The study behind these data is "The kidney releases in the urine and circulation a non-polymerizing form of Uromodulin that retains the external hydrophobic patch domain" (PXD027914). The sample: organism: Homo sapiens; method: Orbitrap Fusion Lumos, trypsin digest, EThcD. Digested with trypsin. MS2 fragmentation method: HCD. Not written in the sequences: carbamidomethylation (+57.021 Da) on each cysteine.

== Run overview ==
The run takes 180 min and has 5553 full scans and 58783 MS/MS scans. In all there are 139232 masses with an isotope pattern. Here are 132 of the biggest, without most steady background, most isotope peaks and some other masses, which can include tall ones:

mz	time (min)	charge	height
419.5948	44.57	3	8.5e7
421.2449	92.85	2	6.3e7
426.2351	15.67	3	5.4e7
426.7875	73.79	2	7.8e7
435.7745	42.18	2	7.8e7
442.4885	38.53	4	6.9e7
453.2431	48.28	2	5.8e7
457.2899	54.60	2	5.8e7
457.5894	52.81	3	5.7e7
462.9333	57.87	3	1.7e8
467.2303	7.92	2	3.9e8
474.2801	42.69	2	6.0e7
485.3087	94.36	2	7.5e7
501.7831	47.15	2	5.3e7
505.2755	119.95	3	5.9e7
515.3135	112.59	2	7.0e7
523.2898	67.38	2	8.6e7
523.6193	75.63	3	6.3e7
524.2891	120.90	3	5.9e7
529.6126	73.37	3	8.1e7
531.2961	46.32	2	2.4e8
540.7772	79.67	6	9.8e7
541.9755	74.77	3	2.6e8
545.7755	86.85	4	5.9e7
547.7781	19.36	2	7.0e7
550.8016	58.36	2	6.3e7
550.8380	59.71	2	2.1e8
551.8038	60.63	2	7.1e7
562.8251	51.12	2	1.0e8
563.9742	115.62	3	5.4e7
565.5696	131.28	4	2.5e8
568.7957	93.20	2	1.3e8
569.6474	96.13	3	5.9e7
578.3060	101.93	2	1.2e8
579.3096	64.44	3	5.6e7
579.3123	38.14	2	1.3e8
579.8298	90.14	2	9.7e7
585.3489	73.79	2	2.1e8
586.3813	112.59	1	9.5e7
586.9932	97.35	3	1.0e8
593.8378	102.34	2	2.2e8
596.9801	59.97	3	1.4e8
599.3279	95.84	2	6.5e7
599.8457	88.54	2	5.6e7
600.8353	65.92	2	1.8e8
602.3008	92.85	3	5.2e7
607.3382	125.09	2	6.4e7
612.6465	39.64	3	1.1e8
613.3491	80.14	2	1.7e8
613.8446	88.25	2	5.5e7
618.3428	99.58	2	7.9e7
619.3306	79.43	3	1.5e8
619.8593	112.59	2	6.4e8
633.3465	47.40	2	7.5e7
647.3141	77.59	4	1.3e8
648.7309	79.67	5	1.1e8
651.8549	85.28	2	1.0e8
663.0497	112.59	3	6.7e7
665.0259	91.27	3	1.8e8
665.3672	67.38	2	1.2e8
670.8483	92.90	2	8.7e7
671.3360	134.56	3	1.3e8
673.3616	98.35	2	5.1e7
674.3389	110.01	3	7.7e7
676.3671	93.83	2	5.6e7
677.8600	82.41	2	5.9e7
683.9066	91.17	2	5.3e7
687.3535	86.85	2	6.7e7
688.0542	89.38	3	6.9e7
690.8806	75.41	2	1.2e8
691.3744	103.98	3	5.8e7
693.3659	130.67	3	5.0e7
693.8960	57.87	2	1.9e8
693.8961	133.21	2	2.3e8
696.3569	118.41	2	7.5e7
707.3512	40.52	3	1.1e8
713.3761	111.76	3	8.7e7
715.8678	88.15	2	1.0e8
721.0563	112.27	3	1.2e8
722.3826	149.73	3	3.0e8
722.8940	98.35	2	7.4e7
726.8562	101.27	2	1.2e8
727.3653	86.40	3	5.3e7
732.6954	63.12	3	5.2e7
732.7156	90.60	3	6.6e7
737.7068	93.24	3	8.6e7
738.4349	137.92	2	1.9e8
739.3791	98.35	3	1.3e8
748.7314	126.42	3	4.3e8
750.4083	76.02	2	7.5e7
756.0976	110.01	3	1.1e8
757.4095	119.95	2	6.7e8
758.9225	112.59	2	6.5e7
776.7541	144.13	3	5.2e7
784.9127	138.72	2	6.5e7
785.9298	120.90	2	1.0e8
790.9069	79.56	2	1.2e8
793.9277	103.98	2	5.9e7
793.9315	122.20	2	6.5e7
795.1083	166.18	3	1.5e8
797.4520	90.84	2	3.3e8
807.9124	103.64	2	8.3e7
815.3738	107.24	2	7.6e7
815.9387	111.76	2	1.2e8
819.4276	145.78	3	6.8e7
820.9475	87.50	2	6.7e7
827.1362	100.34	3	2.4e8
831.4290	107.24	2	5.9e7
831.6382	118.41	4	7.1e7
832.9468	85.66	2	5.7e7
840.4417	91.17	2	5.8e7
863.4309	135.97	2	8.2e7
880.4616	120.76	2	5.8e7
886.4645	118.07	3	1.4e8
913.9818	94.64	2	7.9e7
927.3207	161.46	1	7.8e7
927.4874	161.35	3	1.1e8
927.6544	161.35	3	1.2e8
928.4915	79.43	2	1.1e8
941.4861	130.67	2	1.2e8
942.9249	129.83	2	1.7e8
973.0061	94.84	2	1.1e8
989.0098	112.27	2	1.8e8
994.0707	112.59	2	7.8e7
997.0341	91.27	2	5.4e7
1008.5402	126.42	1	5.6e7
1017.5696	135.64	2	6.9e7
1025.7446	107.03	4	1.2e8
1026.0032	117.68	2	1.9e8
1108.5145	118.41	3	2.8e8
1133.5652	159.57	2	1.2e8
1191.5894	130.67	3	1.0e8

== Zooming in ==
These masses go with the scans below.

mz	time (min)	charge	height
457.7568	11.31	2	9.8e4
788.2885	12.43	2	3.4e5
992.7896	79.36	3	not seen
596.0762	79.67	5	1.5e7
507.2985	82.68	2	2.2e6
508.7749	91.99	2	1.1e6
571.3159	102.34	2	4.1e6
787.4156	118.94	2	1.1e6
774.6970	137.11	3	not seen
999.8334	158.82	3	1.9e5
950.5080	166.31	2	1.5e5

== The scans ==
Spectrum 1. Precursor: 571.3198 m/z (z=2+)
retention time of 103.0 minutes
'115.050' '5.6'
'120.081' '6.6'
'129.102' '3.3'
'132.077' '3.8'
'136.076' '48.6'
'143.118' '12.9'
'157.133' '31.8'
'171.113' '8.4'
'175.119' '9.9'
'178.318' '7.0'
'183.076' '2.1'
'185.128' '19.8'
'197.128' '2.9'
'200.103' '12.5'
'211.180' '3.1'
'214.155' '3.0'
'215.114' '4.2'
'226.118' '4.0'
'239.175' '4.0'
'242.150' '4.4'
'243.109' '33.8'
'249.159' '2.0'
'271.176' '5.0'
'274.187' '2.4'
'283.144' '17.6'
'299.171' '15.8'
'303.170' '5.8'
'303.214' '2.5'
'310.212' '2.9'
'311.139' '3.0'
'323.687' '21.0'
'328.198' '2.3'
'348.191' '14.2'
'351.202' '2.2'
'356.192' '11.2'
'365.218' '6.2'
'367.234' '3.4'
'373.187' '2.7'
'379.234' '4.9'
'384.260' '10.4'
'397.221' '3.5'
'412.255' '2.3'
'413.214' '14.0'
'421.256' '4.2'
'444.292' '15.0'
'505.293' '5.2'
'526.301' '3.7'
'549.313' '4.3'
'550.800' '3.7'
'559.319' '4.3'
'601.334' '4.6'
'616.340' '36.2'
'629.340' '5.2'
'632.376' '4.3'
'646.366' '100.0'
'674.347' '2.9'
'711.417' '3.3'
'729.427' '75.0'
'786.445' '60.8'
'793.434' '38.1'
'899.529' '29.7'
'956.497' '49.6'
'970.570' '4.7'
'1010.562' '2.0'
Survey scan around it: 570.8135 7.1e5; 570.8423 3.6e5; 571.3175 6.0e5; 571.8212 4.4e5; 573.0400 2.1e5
Peak assignments: y1 +R = 175.12 | y2 +V = 274.19 | y4 +GL = 444.29 | y5 +D = 559.32 | y6 +G = 616.34 | y7 +I = 729.43 | y7++ = 365.22 | y8 +G = 786.45 | y9 +L = 899.53 | b1 +(carb)-A = 115.05 | b2 +Q = 243.11 | b3 +L = 356.19 | b4 +G = 413.21 | b5 +I = 526.30 | y7-H2O = 711.42 | y10-NH3 = 1010.56 | y10-H2O++ = 505.29 | a2 = 215.11 | a3 = 328.20 | internal-QLG = 299.17 | internal-QLGI = 412.26
Call: (carb)-AQLGIGDGLVR
P(correct): 90%

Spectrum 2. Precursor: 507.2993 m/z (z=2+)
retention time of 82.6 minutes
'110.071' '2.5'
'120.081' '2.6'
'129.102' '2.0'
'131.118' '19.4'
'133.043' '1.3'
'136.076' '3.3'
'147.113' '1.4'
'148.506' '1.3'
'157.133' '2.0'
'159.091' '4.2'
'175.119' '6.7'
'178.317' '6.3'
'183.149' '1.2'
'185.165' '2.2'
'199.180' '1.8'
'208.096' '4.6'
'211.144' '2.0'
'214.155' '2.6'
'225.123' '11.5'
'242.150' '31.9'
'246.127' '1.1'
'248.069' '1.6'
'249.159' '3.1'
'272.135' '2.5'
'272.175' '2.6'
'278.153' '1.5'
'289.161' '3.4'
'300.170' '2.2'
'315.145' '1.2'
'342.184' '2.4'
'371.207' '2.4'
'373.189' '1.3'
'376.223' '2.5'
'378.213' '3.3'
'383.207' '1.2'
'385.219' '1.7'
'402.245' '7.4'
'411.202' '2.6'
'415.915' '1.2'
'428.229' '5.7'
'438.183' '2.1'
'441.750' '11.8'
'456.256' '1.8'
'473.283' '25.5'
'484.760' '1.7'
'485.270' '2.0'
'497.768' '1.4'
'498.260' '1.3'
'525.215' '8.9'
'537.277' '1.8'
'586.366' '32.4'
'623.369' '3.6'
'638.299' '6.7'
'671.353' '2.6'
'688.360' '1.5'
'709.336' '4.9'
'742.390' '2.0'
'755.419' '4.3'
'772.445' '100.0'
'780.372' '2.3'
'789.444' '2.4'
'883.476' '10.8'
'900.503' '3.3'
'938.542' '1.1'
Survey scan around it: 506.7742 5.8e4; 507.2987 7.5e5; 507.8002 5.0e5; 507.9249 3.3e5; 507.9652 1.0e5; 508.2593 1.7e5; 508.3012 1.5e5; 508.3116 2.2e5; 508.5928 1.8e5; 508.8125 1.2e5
Peak assignments: y1 +R = 175.12 | y2 +N = 289.16 | y3 +L = 402.25 | y4 +A = 473.28 | y5 +L = 586.37 | y6 +W = 772.45 | y7 +Q = 900.50 | b2 +LQ = 242.15 | b3 +W = 428.23 | y2-NH3 = 272.14 | y3-NH3 = 385.22 | y4-NH3 = 456.26 | y6-NH3 = 755.42 | y6-NH3++ = 378.21 | y7-NH3 = 883.48 | b2-NH3 = 225.12 | b3-NH3 = 411.20 | a2 = 214.16 | internal-WL-CO = 272.18 | internal-WL = 300.17 | internal-QW = 315.15 | internal-WLA = 371.21 | immonium W = 159.09
Call: LQWLALNR
P(correct): 99%

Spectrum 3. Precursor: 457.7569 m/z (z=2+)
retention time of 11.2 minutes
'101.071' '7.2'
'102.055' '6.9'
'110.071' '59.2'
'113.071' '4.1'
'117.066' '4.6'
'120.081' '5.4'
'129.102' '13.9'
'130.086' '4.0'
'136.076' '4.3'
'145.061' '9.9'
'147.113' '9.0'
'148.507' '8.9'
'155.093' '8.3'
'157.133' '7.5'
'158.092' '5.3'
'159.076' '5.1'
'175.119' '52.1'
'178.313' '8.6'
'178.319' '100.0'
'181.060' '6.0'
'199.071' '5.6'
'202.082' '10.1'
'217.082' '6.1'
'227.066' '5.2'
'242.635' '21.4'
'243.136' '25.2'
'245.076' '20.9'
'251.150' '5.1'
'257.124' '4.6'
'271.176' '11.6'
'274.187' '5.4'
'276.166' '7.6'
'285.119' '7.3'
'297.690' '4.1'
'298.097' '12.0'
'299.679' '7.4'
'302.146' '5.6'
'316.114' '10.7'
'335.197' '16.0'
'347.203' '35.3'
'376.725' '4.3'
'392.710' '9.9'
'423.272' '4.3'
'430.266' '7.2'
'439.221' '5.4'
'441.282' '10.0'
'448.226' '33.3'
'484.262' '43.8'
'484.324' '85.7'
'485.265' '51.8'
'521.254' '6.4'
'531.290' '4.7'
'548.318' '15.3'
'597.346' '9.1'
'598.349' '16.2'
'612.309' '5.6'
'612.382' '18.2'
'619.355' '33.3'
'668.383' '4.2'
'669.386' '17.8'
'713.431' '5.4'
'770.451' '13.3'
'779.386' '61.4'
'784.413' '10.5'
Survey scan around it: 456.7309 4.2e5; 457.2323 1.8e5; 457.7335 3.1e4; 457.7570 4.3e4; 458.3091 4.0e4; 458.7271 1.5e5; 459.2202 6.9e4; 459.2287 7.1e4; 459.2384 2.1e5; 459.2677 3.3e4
Peak assignments: y1 +R = 175.12 | y2 +V = 274.19 | y4 +PI = 484.32 | y5 +Q = 612.38 | y6 +T = 713.43 | y7 +G = 770.45 | b2 +SG = 145.06 | b3 +G = 202.08 | y1-NH3 = 158.09 | y7-H2O++ = 376.73 | b4-H2O = 285.12 | a2 = 117.07 | immonium Q = 101.07
Call: SGGTQPIVR
P(correct): 70%
Other contenders: SGGTQPLVR (30%)
I/L variants: identical fragment masses.

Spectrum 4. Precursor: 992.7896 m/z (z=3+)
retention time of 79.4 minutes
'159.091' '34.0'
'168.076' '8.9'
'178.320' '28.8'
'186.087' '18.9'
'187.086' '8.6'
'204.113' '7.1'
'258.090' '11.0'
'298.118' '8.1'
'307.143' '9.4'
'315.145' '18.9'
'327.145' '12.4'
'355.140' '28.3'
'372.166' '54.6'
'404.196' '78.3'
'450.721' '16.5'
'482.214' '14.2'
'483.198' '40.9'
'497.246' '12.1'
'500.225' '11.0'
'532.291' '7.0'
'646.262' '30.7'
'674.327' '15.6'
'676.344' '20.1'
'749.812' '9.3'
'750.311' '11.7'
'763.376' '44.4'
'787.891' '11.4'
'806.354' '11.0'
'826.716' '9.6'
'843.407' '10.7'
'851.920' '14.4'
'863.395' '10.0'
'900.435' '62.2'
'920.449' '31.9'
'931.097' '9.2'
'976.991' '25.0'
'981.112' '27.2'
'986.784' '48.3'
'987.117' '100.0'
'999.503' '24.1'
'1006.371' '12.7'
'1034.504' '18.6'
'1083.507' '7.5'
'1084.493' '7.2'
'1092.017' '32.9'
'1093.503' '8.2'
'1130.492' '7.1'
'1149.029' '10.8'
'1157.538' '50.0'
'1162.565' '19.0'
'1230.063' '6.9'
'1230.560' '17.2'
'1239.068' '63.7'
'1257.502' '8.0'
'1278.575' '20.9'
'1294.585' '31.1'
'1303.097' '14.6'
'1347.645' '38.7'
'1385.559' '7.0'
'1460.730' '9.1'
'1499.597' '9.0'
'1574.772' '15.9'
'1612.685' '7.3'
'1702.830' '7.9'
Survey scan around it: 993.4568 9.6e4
Peak assignments: y2 +CK = 307.14 | y3 +P = 404.20 | y4 +K = 532.29 | y6 +GS = 676.34 | y7 +S = 763.38 | y8 +H = 900.44 | y8++ = 450.72 | y9 +V = 999.50 | y10 +Y = 1162.57 | y12 +GQ = 1347.65 | y12++ = 674.33 | y13 +I = 1460.73 | y14 +N = 1574.77 | y14++ = 787.89 | y15 +Q = 1702.83 | y15++ = 851.92 | y16++ +H = 920.45 | y17++ +L = 976.99 | y18++ +D = 1034.50 | y19++ +D = 1092.02 | y20++ +M = 1157.54 | y21++ +Y = 1239.07 | y22++ +Q = 1303.10 | y23+++ +W = 931.10 | b2 +QG = 186.09 | b3 +W = 372.17 | b4 +Q = 500.23 | y15-NH3++ = 843.41 | y19-NH3++ = 1083.51 | y20-NH3++ = 1149.03 | y21-H2O++ = 1230.06 | y21-NH3++ = 1230.56 | y22-NH3++ = 1294.59 | b2-H2O = 168.08 | b3-NH3 = 355.14 | b4-H2O = 482.21 | b4-NH3 = 483.20 | b5-NH3 = 646.26 | b8-H2O = 1006.37 | b10-NH3 = 1257.50 | b11-NH3 = 1385.56 | b12-NH3 = 1499.60 | b12-H2O++ = 749.81 | b13-NH3 = 1612.69 | b13-H2O++ = 806.35 | b22-NH3++ = 1278.58 | parent-H2O+++ = 986.78 | parent-NH3+++ = 987.12 | internal-PC = 258.09 | internal-WQ = 315.15 | immonium W = 159.09 | b12-H2O++ iso1 = 750.31
Call: QGWQYMDDLHQNIGQYVHSGSKPCK
P(correct): 99%

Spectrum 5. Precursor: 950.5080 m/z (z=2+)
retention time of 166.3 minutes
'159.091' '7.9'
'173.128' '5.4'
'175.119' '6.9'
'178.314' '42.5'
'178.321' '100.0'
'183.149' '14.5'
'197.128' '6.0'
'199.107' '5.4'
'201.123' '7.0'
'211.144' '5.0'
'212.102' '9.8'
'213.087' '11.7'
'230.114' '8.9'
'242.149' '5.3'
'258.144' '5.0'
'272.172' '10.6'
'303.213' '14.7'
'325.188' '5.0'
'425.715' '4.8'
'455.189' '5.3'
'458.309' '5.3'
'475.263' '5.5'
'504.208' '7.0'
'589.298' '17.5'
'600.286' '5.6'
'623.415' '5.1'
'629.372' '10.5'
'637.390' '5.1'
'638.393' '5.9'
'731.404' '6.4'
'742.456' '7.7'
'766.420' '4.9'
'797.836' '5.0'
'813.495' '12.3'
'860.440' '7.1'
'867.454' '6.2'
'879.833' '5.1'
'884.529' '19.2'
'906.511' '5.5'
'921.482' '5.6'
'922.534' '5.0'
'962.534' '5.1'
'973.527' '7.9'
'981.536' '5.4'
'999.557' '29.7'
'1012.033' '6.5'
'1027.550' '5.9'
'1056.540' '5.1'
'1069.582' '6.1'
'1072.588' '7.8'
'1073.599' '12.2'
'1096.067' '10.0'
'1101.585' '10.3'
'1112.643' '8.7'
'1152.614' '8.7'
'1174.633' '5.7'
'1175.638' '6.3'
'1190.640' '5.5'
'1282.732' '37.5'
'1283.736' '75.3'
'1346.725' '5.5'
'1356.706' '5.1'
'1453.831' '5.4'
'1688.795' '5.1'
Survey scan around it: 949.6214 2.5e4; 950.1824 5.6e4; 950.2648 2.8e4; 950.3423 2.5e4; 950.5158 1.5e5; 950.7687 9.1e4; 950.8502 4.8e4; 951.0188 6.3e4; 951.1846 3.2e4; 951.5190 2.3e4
Peak assignments: y1 +R = 175.12 | y4 +LLG = 458.31 | y7 +SAD = 731.40 | y8 +E = 860.44 | y9 +I = 973.53 | y10 +V = 1072.59 | y12 +PL = 1282.73 | b2 +PD = 213.09 | b5 +FSG = 504.21 | y10 iso1 = 1073.60 | y12 iso1 = 1283.74
Call: PDFSGLPLVIESADLLGR picked at isotope +1
P(correct): 90%

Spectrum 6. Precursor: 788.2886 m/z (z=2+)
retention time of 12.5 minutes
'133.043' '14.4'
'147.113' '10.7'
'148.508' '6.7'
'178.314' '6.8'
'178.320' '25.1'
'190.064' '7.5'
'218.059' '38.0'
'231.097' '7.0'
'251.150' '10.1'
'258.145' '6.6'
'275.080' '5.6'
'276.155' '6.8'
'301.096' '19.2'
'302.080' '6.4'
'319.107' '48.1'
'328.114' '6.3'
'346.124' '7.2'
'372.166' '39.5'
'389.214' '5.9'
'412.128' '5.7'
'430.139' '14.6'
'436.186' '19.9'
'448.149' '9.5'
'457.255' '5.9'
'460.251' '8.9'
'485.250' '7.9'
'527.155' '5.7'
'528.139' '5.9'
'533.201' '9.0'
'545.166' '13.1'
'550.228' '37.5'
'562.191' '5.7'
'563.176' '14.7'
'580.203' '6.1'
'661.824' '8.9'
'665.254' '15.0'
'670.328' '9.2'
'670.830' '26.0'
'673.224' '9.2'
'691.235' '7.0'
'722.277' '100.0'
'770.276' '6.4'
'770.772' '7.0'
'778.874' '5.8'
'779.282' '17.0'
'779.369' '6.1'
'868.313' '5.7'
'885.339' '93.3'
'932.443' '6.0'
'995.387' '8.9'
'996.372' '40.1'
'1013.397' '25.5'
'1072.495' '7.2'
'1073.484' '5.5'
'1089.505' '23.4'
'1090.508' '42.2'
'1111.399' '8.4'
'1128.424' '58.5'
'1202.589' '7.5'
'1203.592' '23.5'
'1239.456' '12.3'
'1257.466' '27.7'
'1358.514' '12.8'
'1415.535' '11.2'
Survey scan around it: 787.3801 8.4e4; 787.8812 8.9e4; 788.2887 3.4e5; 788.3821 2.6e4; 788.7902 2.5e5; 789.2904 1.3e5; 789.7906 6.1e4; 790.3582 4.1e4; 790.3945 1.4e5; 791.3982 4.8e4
Peak assignments: y1 +K = 147.11 | y2 +E = 276.16 | y3 +C = 436.19 | y4 +N = 550.23 | y5 +D = 665.25 | y6 +G = 722.28 | y7 +Y = 885.34 | y8 +Q = 1013.40 | y9 +D = 1128.42 | y10 +E = 1257.47 | y11 +T = 1358.51 | y12 +G = 1415.54 | b2 +CG = 218.06 | b3 +T = 319.11 | b4 +E = 448.15 | b5 +D = 563.18 | b6 +Q = 691.24 | y2-H2O = 258.15 | y4-NH3 = 533.20 | y7-NH3 = 868.31 | y8-H2O = 995.39 | y8-NH3 = 996.37 | y9-NH3 = 1111.40 | y10-H2O = 1239.46 | b3-H2O = 301.10 | b4-H2O = 430.14 | b5-H2O = 545.17 | b6-H2O = 673.22 | a1 = 133.04 | a2 = 190.06 | parent-H2O++ = 779.28 | internal-TE = 231.10 | internal-NC = 275.08 | internal-TED-H2O = 328.11 | internal-TED = 346.12
Call: CGTEDQYGDNCEK
P(correct): 99%

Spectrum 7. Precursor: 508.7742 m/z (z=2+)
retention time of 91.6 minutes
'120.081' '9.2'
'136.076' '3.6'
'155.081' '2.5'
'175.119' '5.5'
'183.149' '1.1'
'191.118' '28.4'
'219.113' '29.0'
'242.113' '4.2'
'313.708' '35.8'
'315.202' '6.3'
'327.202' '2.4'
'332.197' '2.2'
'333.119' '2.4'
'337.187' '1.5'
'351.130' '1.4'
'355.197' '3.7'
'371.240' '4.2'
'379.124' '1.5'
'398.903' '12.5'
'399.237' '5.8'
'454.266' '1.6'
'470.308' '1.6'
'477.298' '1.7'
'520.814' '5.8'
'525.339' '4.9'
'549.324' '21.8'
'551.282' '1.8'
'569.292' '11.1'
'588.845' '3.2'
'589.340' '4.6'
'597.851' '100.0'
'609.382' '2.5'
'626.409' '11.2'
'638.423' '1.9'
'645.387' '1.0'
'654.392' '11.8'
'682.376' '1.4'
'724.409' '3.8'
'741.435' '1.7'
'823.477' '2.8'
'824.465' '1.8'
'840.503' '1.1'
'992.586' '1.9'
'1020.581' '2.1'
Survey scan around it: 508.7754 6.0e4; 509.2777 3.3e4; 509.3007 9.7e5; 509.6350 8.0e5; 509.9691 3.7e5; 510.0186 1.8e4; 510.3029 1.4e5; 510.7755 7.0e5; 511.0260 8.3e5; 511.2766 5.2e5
Peak assignments: y3 +PAK = 315.20 | y5 +PL = 525.34 | y6 +I = 638.42 | b3 +(carb)-DGY = 379.12 | a3 = 351.13 | immonium Y = 136.08
Call: (carb)-DGYIPLPAK
P(correct): 30%

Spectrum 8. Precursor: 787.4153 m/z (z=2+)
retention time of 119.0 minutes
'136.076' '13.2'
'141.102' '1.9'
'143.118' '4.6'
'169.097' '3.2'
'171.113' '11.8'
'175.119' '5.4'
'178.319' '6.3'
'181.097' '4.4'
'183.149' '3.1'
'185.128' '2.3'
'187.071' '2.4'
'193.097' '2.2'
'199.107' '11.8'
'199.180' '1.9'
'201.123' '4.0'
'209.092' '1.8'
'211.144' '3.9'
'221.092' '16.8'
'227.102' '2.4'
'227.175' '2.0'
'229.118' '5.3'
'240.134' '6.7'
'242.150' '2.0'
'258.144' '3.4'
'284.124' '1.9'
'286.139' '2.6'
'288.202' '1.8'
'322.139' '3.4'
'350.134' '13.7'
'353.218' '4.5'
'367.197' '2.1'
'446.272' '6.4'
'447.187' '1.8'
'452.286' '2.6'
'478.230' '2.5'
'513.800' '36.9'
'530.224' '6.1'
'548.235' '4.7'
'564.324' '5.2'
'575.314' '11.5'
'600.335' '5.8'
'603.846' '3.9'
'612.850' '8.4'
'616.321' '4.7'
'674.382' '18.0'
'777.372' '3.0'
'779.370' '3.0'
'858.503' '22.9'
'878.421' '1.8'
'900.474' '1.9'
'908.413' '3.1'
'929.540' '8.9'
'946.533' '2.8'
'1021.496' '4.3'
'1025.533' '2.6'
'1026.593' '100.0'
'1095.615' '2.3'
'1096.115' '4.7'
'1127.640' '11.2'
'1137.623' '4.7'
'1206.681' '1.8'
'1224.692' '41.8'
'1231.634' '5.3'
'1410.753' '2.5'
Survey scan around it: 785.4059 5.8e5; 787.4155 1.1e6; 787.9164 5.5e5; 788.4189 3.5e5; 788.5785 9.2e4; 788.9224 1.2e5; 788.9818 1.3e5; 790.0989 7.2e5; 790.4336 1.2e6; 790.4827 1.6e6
Peak assignments: y1 +R = 175.12 | y2 +L = 288.20 | y4 +SA = 446.27 | y5 +E = 575.31 | y6 +V = 674.38 | y8 +AL = 858.50 | y9 +A = 929.54 | y10 +P = 1026.59 | y10++ = 513.80 | y11 +T = 1127.64 | y11++ = 564.32 | y12 +P = 1224.69 | y12++ = 612.85 | y14 +GE = 1410.75 | b2 +YG = 221.09 | b3 +E = 350.13 | b4 +P = 447.19 | b5 +T = 548.24 | y12-H2O = 1206.68 | y12-H2O++ = 603.85 | b5-H2O = 530.22 | a2 = 193.10 | a3 = 322.14 | internal-PA-CO = 141.10 | internal-PA = 169.10 | internal-PT-CO = 171.11 | internal-PT-H2O = 181.10 | internal-AL = 185.13 | internal-GE = 187.07 | internal-PT = 199.11 | internal-VE-CO = 201.12 | internal-EP-H2O = 209.09 | internal-EP = 227.10 | internal-VE = 229.12 | internal-PAA = 240.13 | internal-GEP = 284.12 | internal-PAAL = 353.22 | internal-PTPA = 367.20 | internal-PAALV = 452.29 | immonium Y = 136.08
Call: YGEPTPAALVESALR
P(correct): 99%

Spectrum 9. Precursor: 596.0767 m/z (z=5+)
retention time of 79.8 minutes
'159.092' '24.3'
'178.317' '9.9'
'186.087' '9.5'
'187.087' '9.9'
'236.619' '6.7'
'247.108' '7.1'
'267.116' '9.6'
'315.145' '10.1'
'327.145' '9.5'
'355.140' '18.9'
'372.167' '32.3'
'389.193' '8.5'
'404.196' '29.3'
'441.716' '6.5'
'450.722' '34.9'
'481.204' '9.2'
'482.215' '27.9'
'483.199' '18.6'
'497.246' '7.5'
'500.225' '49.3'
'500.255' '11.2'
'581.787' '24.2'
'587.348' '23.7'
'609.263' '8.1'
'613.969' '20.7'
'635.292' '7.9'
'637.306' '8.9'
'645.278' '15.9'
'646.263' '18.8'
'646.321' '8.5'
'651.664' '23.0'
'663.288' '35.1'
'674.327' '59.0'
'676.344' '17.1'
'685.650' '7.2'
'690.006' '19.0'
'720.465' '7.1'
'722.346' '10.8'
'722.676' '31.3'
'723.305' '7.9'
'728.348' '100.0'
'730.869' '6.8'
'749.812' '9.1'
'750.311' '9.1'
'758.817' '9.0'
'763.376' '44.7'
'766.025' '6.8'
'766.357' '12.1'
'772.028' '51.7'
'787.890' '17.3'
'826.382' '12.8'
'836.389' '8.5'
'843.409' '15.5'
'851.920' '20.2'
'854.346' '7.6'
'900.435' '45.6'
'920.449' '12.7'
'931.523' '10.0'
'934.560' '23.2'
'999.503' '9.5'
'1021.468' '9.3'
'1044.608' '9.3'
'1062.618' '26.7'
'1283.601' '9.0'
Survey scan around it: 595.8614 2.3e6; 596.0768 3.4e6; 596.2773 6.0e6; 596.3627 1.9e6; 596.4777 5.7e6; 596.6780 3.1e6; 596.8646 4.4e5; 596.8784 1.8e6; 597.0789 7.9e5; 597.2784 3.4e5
The same neutral mass as scan 4, in a different charge state and at about the same time. Recurring here: scan 4's y7, y8, y8++, y9, y12++, y14++, y15++ and y16++.
Peak assignments: y3 +PCK = 404.20 | y6 +GSK = 676.34 | y7 +S = 763.38 | y8 +H = 900.44 | y8++ = 450.72 | y9 +V = 999.50 | y9++ = 500.26 | y10++ +Y = 581.79 | y12++ +GQ = 674.33 | y13++ +I = 730.87 | y14++ +N = 787.89 | y15++ +Q = 851.92 | y16++ +H = 920.45 | y16+++ = 613.97 | y17+++ +L = 651.66 | y18+++ +D = 690.01 | y19+++ +D = 728.35 | y20+++ +M = 772.03 | y21+++ +Y = 826.38 | b2 +QG = 186.09 | b3 +W = 372.17 | b4 +Q = 500.23 | b5 +Y = 663.29 | b12++ = 758.82 | y8-H2O++ = 441.72 | y11-NH3++ = 637.31 | y15-NH3++ = 843.41 | b3-NH3 = 355.14 | b4-H2O = 482.22 | b4-NH3 = 483.20 | b5-H2O = 645.28 | b5-NH3 = 646.26 | b12-H2O++ = 749.81 | b12-NH3++ = 750.31 | a5 = 635.29 | internal-WQ = 315.15 | internal-DDLH = 481.20 | immonium W = 159.09
Call: QGWQYMDDLHQNIGQYVHSGSKPCK
P(correct): 99%
Looks chimeric with: KQDVIFSLLK [z=2] - y6 = 720.47 | b8 = 931.52 | y8 = 934.56 | b9 = 1044.61 | y9 = 1062.62

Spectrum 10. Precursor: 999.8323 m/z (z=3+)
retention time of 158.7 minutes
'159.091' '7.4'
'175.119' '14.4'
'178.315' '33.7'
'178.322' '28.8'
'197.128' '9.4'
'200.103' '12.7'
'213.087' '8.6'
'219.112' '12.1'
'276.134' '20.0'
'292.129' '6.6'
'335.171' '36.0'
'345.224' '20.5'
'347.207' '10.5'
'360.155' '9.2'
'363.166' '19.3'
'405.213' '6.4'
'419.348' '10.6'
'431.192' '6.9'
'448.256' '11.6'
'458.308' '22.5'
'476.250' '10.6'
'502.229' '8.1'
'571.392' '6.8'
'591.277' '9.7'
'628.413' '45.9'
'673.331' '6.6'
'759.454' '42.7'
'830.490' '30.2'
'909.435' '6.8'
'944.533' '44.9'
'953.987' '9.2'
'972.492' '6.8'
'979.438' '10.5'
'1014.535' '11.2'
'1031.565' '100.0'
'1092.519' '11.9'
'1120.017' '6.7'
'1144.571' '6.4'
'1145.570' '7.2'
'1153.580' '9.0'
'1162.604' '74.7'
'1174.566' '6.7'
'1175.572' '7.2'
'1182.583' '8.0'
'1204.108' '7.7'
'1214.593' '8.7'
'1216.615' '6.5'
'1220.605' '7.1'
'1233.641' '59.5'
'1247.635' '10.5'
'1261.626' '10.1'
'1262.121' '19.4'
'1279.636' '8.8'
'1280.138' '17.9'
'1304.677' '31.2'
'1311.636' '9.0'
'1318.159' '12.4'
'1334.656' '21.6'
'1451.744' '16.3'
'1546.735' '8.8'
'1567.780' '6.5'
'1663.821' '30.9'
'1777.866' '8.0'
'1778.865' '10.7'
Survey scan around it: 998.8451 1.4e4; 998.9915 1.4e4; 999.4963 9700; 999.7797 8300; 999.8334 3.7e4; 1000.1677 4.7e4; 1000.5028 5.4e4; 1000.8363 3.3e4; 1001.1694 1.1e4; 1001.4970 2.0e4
Peak assignments: y1 +R = 175.12 | y3 +GI = 345.22 | y4 +L = 458.31 | y5 +I = 571.39 | y6 +G = 628.41 | y7 +M = 759.45 | y8 +A = 830.49 | y9 +N = 944.53 | y10 +S = 1031.57 | y11 +M = 1162.60 | y12 +A = 1233.64 | y13 +A = 1304.68 | y14 +F = 1451.74 | y16 +PD = 1663.82 | y17 +N = 1777.87 | y22++ = 1153.58 | y23++ +T = 1204.11 | y24++ +D = 1261.63 | y25++ +L = 1318.16 | b3 +AAG = 200.10 | b4 +Y = 363.17 | b5 +L = 476.25 | b6 +D = 591.28 | b10 = 979.44 | b11 +L = 1092.52 | b12 +K = 1220.61 | b13 +N = 1334.66 | b15 +PD = 1546.74 | b22++ = 1120.02 | y10-NH3 = 1014.54 | y11-NH3 = 1145.57 | y12-NH3 = 1216.62 | y22-H2O++ = 1144.57 | b18-H2O++ = 909.44 | a4 = 335.17 | a5 = 448.26 | internal-PD = 213.09 | internal-FA = 219.11 | internal-AGY = 292.13 | internal-PDF = 360.16 | internal-AGYL = 405.21 | internal-PDFA = 431.19 | internal-PDFAA = 502.23 | y24++ iso1 = 1262.12 | y17 iso1 = 1778.87
Call: AAGYLDTGTELKNPDFAAMSNAMGILGIR
P(correct): 99%

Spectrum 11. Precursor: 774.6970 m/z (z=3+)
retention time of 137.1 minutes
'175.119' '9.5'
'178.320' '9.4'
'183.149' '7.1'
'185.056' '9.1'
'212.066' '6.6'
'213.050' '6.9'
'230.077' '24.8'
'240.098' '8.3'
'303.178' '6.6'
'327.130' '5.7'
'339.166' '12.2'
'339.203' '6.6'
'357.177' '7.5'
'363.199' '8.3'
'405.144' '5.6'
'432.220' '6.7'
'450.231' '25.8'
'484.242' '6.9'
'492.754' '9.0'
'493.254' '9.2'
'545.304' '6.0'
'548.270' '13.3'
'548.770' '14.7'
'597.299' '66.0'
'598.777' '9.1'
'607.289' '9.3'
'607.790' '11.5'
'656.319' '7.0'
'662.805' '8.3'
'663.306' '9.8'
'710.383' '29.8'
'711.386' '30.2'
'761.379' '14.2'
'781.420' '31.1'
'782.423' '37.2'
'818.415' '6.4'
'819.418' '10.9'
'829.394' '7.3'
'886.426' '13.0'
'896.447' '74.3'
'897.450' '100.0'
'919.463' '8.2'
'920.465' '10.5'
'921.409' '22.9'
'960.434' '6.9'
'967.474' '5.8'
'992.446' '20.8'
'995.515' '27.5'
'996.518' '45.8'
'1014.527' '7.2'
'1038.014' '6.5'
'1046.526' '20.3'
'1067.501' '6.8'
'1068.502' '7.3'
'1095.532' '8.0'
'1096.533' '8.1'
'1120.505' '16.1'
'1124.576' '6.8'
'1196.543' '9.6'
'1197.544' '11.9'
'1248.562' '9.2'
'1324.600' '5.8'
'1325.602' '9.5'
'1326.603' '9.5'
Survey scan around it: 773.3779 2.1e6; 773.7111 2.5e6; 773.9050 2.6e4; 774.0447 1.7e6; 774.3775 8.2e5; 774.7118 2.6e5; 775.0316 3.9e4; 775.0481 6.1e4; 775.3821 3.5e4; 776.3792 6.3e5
Peak assignments: y1 +R = 175.12 | y2 +Q = 303.18 | y3 +E = 432.22 | y4 +L = 545.30 | y6 +SE = 761.38 | y7 +C = 921.41 | y8 +A = 992.45 | y9 +Q = 1120.51 | y10 +Q = 1248.56 | b3 +EVQ = 357.18 | b7 = 829.39 | b8 +M = 960.43 | b3-H2O = 339.17
Call: EVQITEEMIQQACSELEQR picked at isotope +1
P(correct): 99%

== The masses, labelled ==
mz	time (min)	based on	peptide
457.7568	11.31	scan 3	SGGTQPIVR (I or L uncertain)
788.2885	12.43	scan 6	CGTEDQYGDNCEK
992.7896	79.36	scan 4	QGWQYMDDLHQNIGQYVHSGSKPCK
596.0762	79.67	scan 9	QGWQYMDDLHQNIGQYVHSGSKPCK
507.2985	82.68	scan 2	LQWLALNR
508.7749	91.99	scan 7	(carb)-DGYIPLPAK (only a guess)
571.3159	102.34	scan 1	(carb)-AQLGIGDGLVR
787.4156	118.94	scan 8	YGEPTPAALVESALR
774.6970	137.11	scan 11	EVQITEEMIQQACSELEQR picked at isotope +1
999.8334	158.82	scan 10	AAGYLDTGTELKNPDFAAMSNAMGILGIR
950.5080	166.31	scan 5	PDFSGLPLVIESADLLGR picked at isotope +1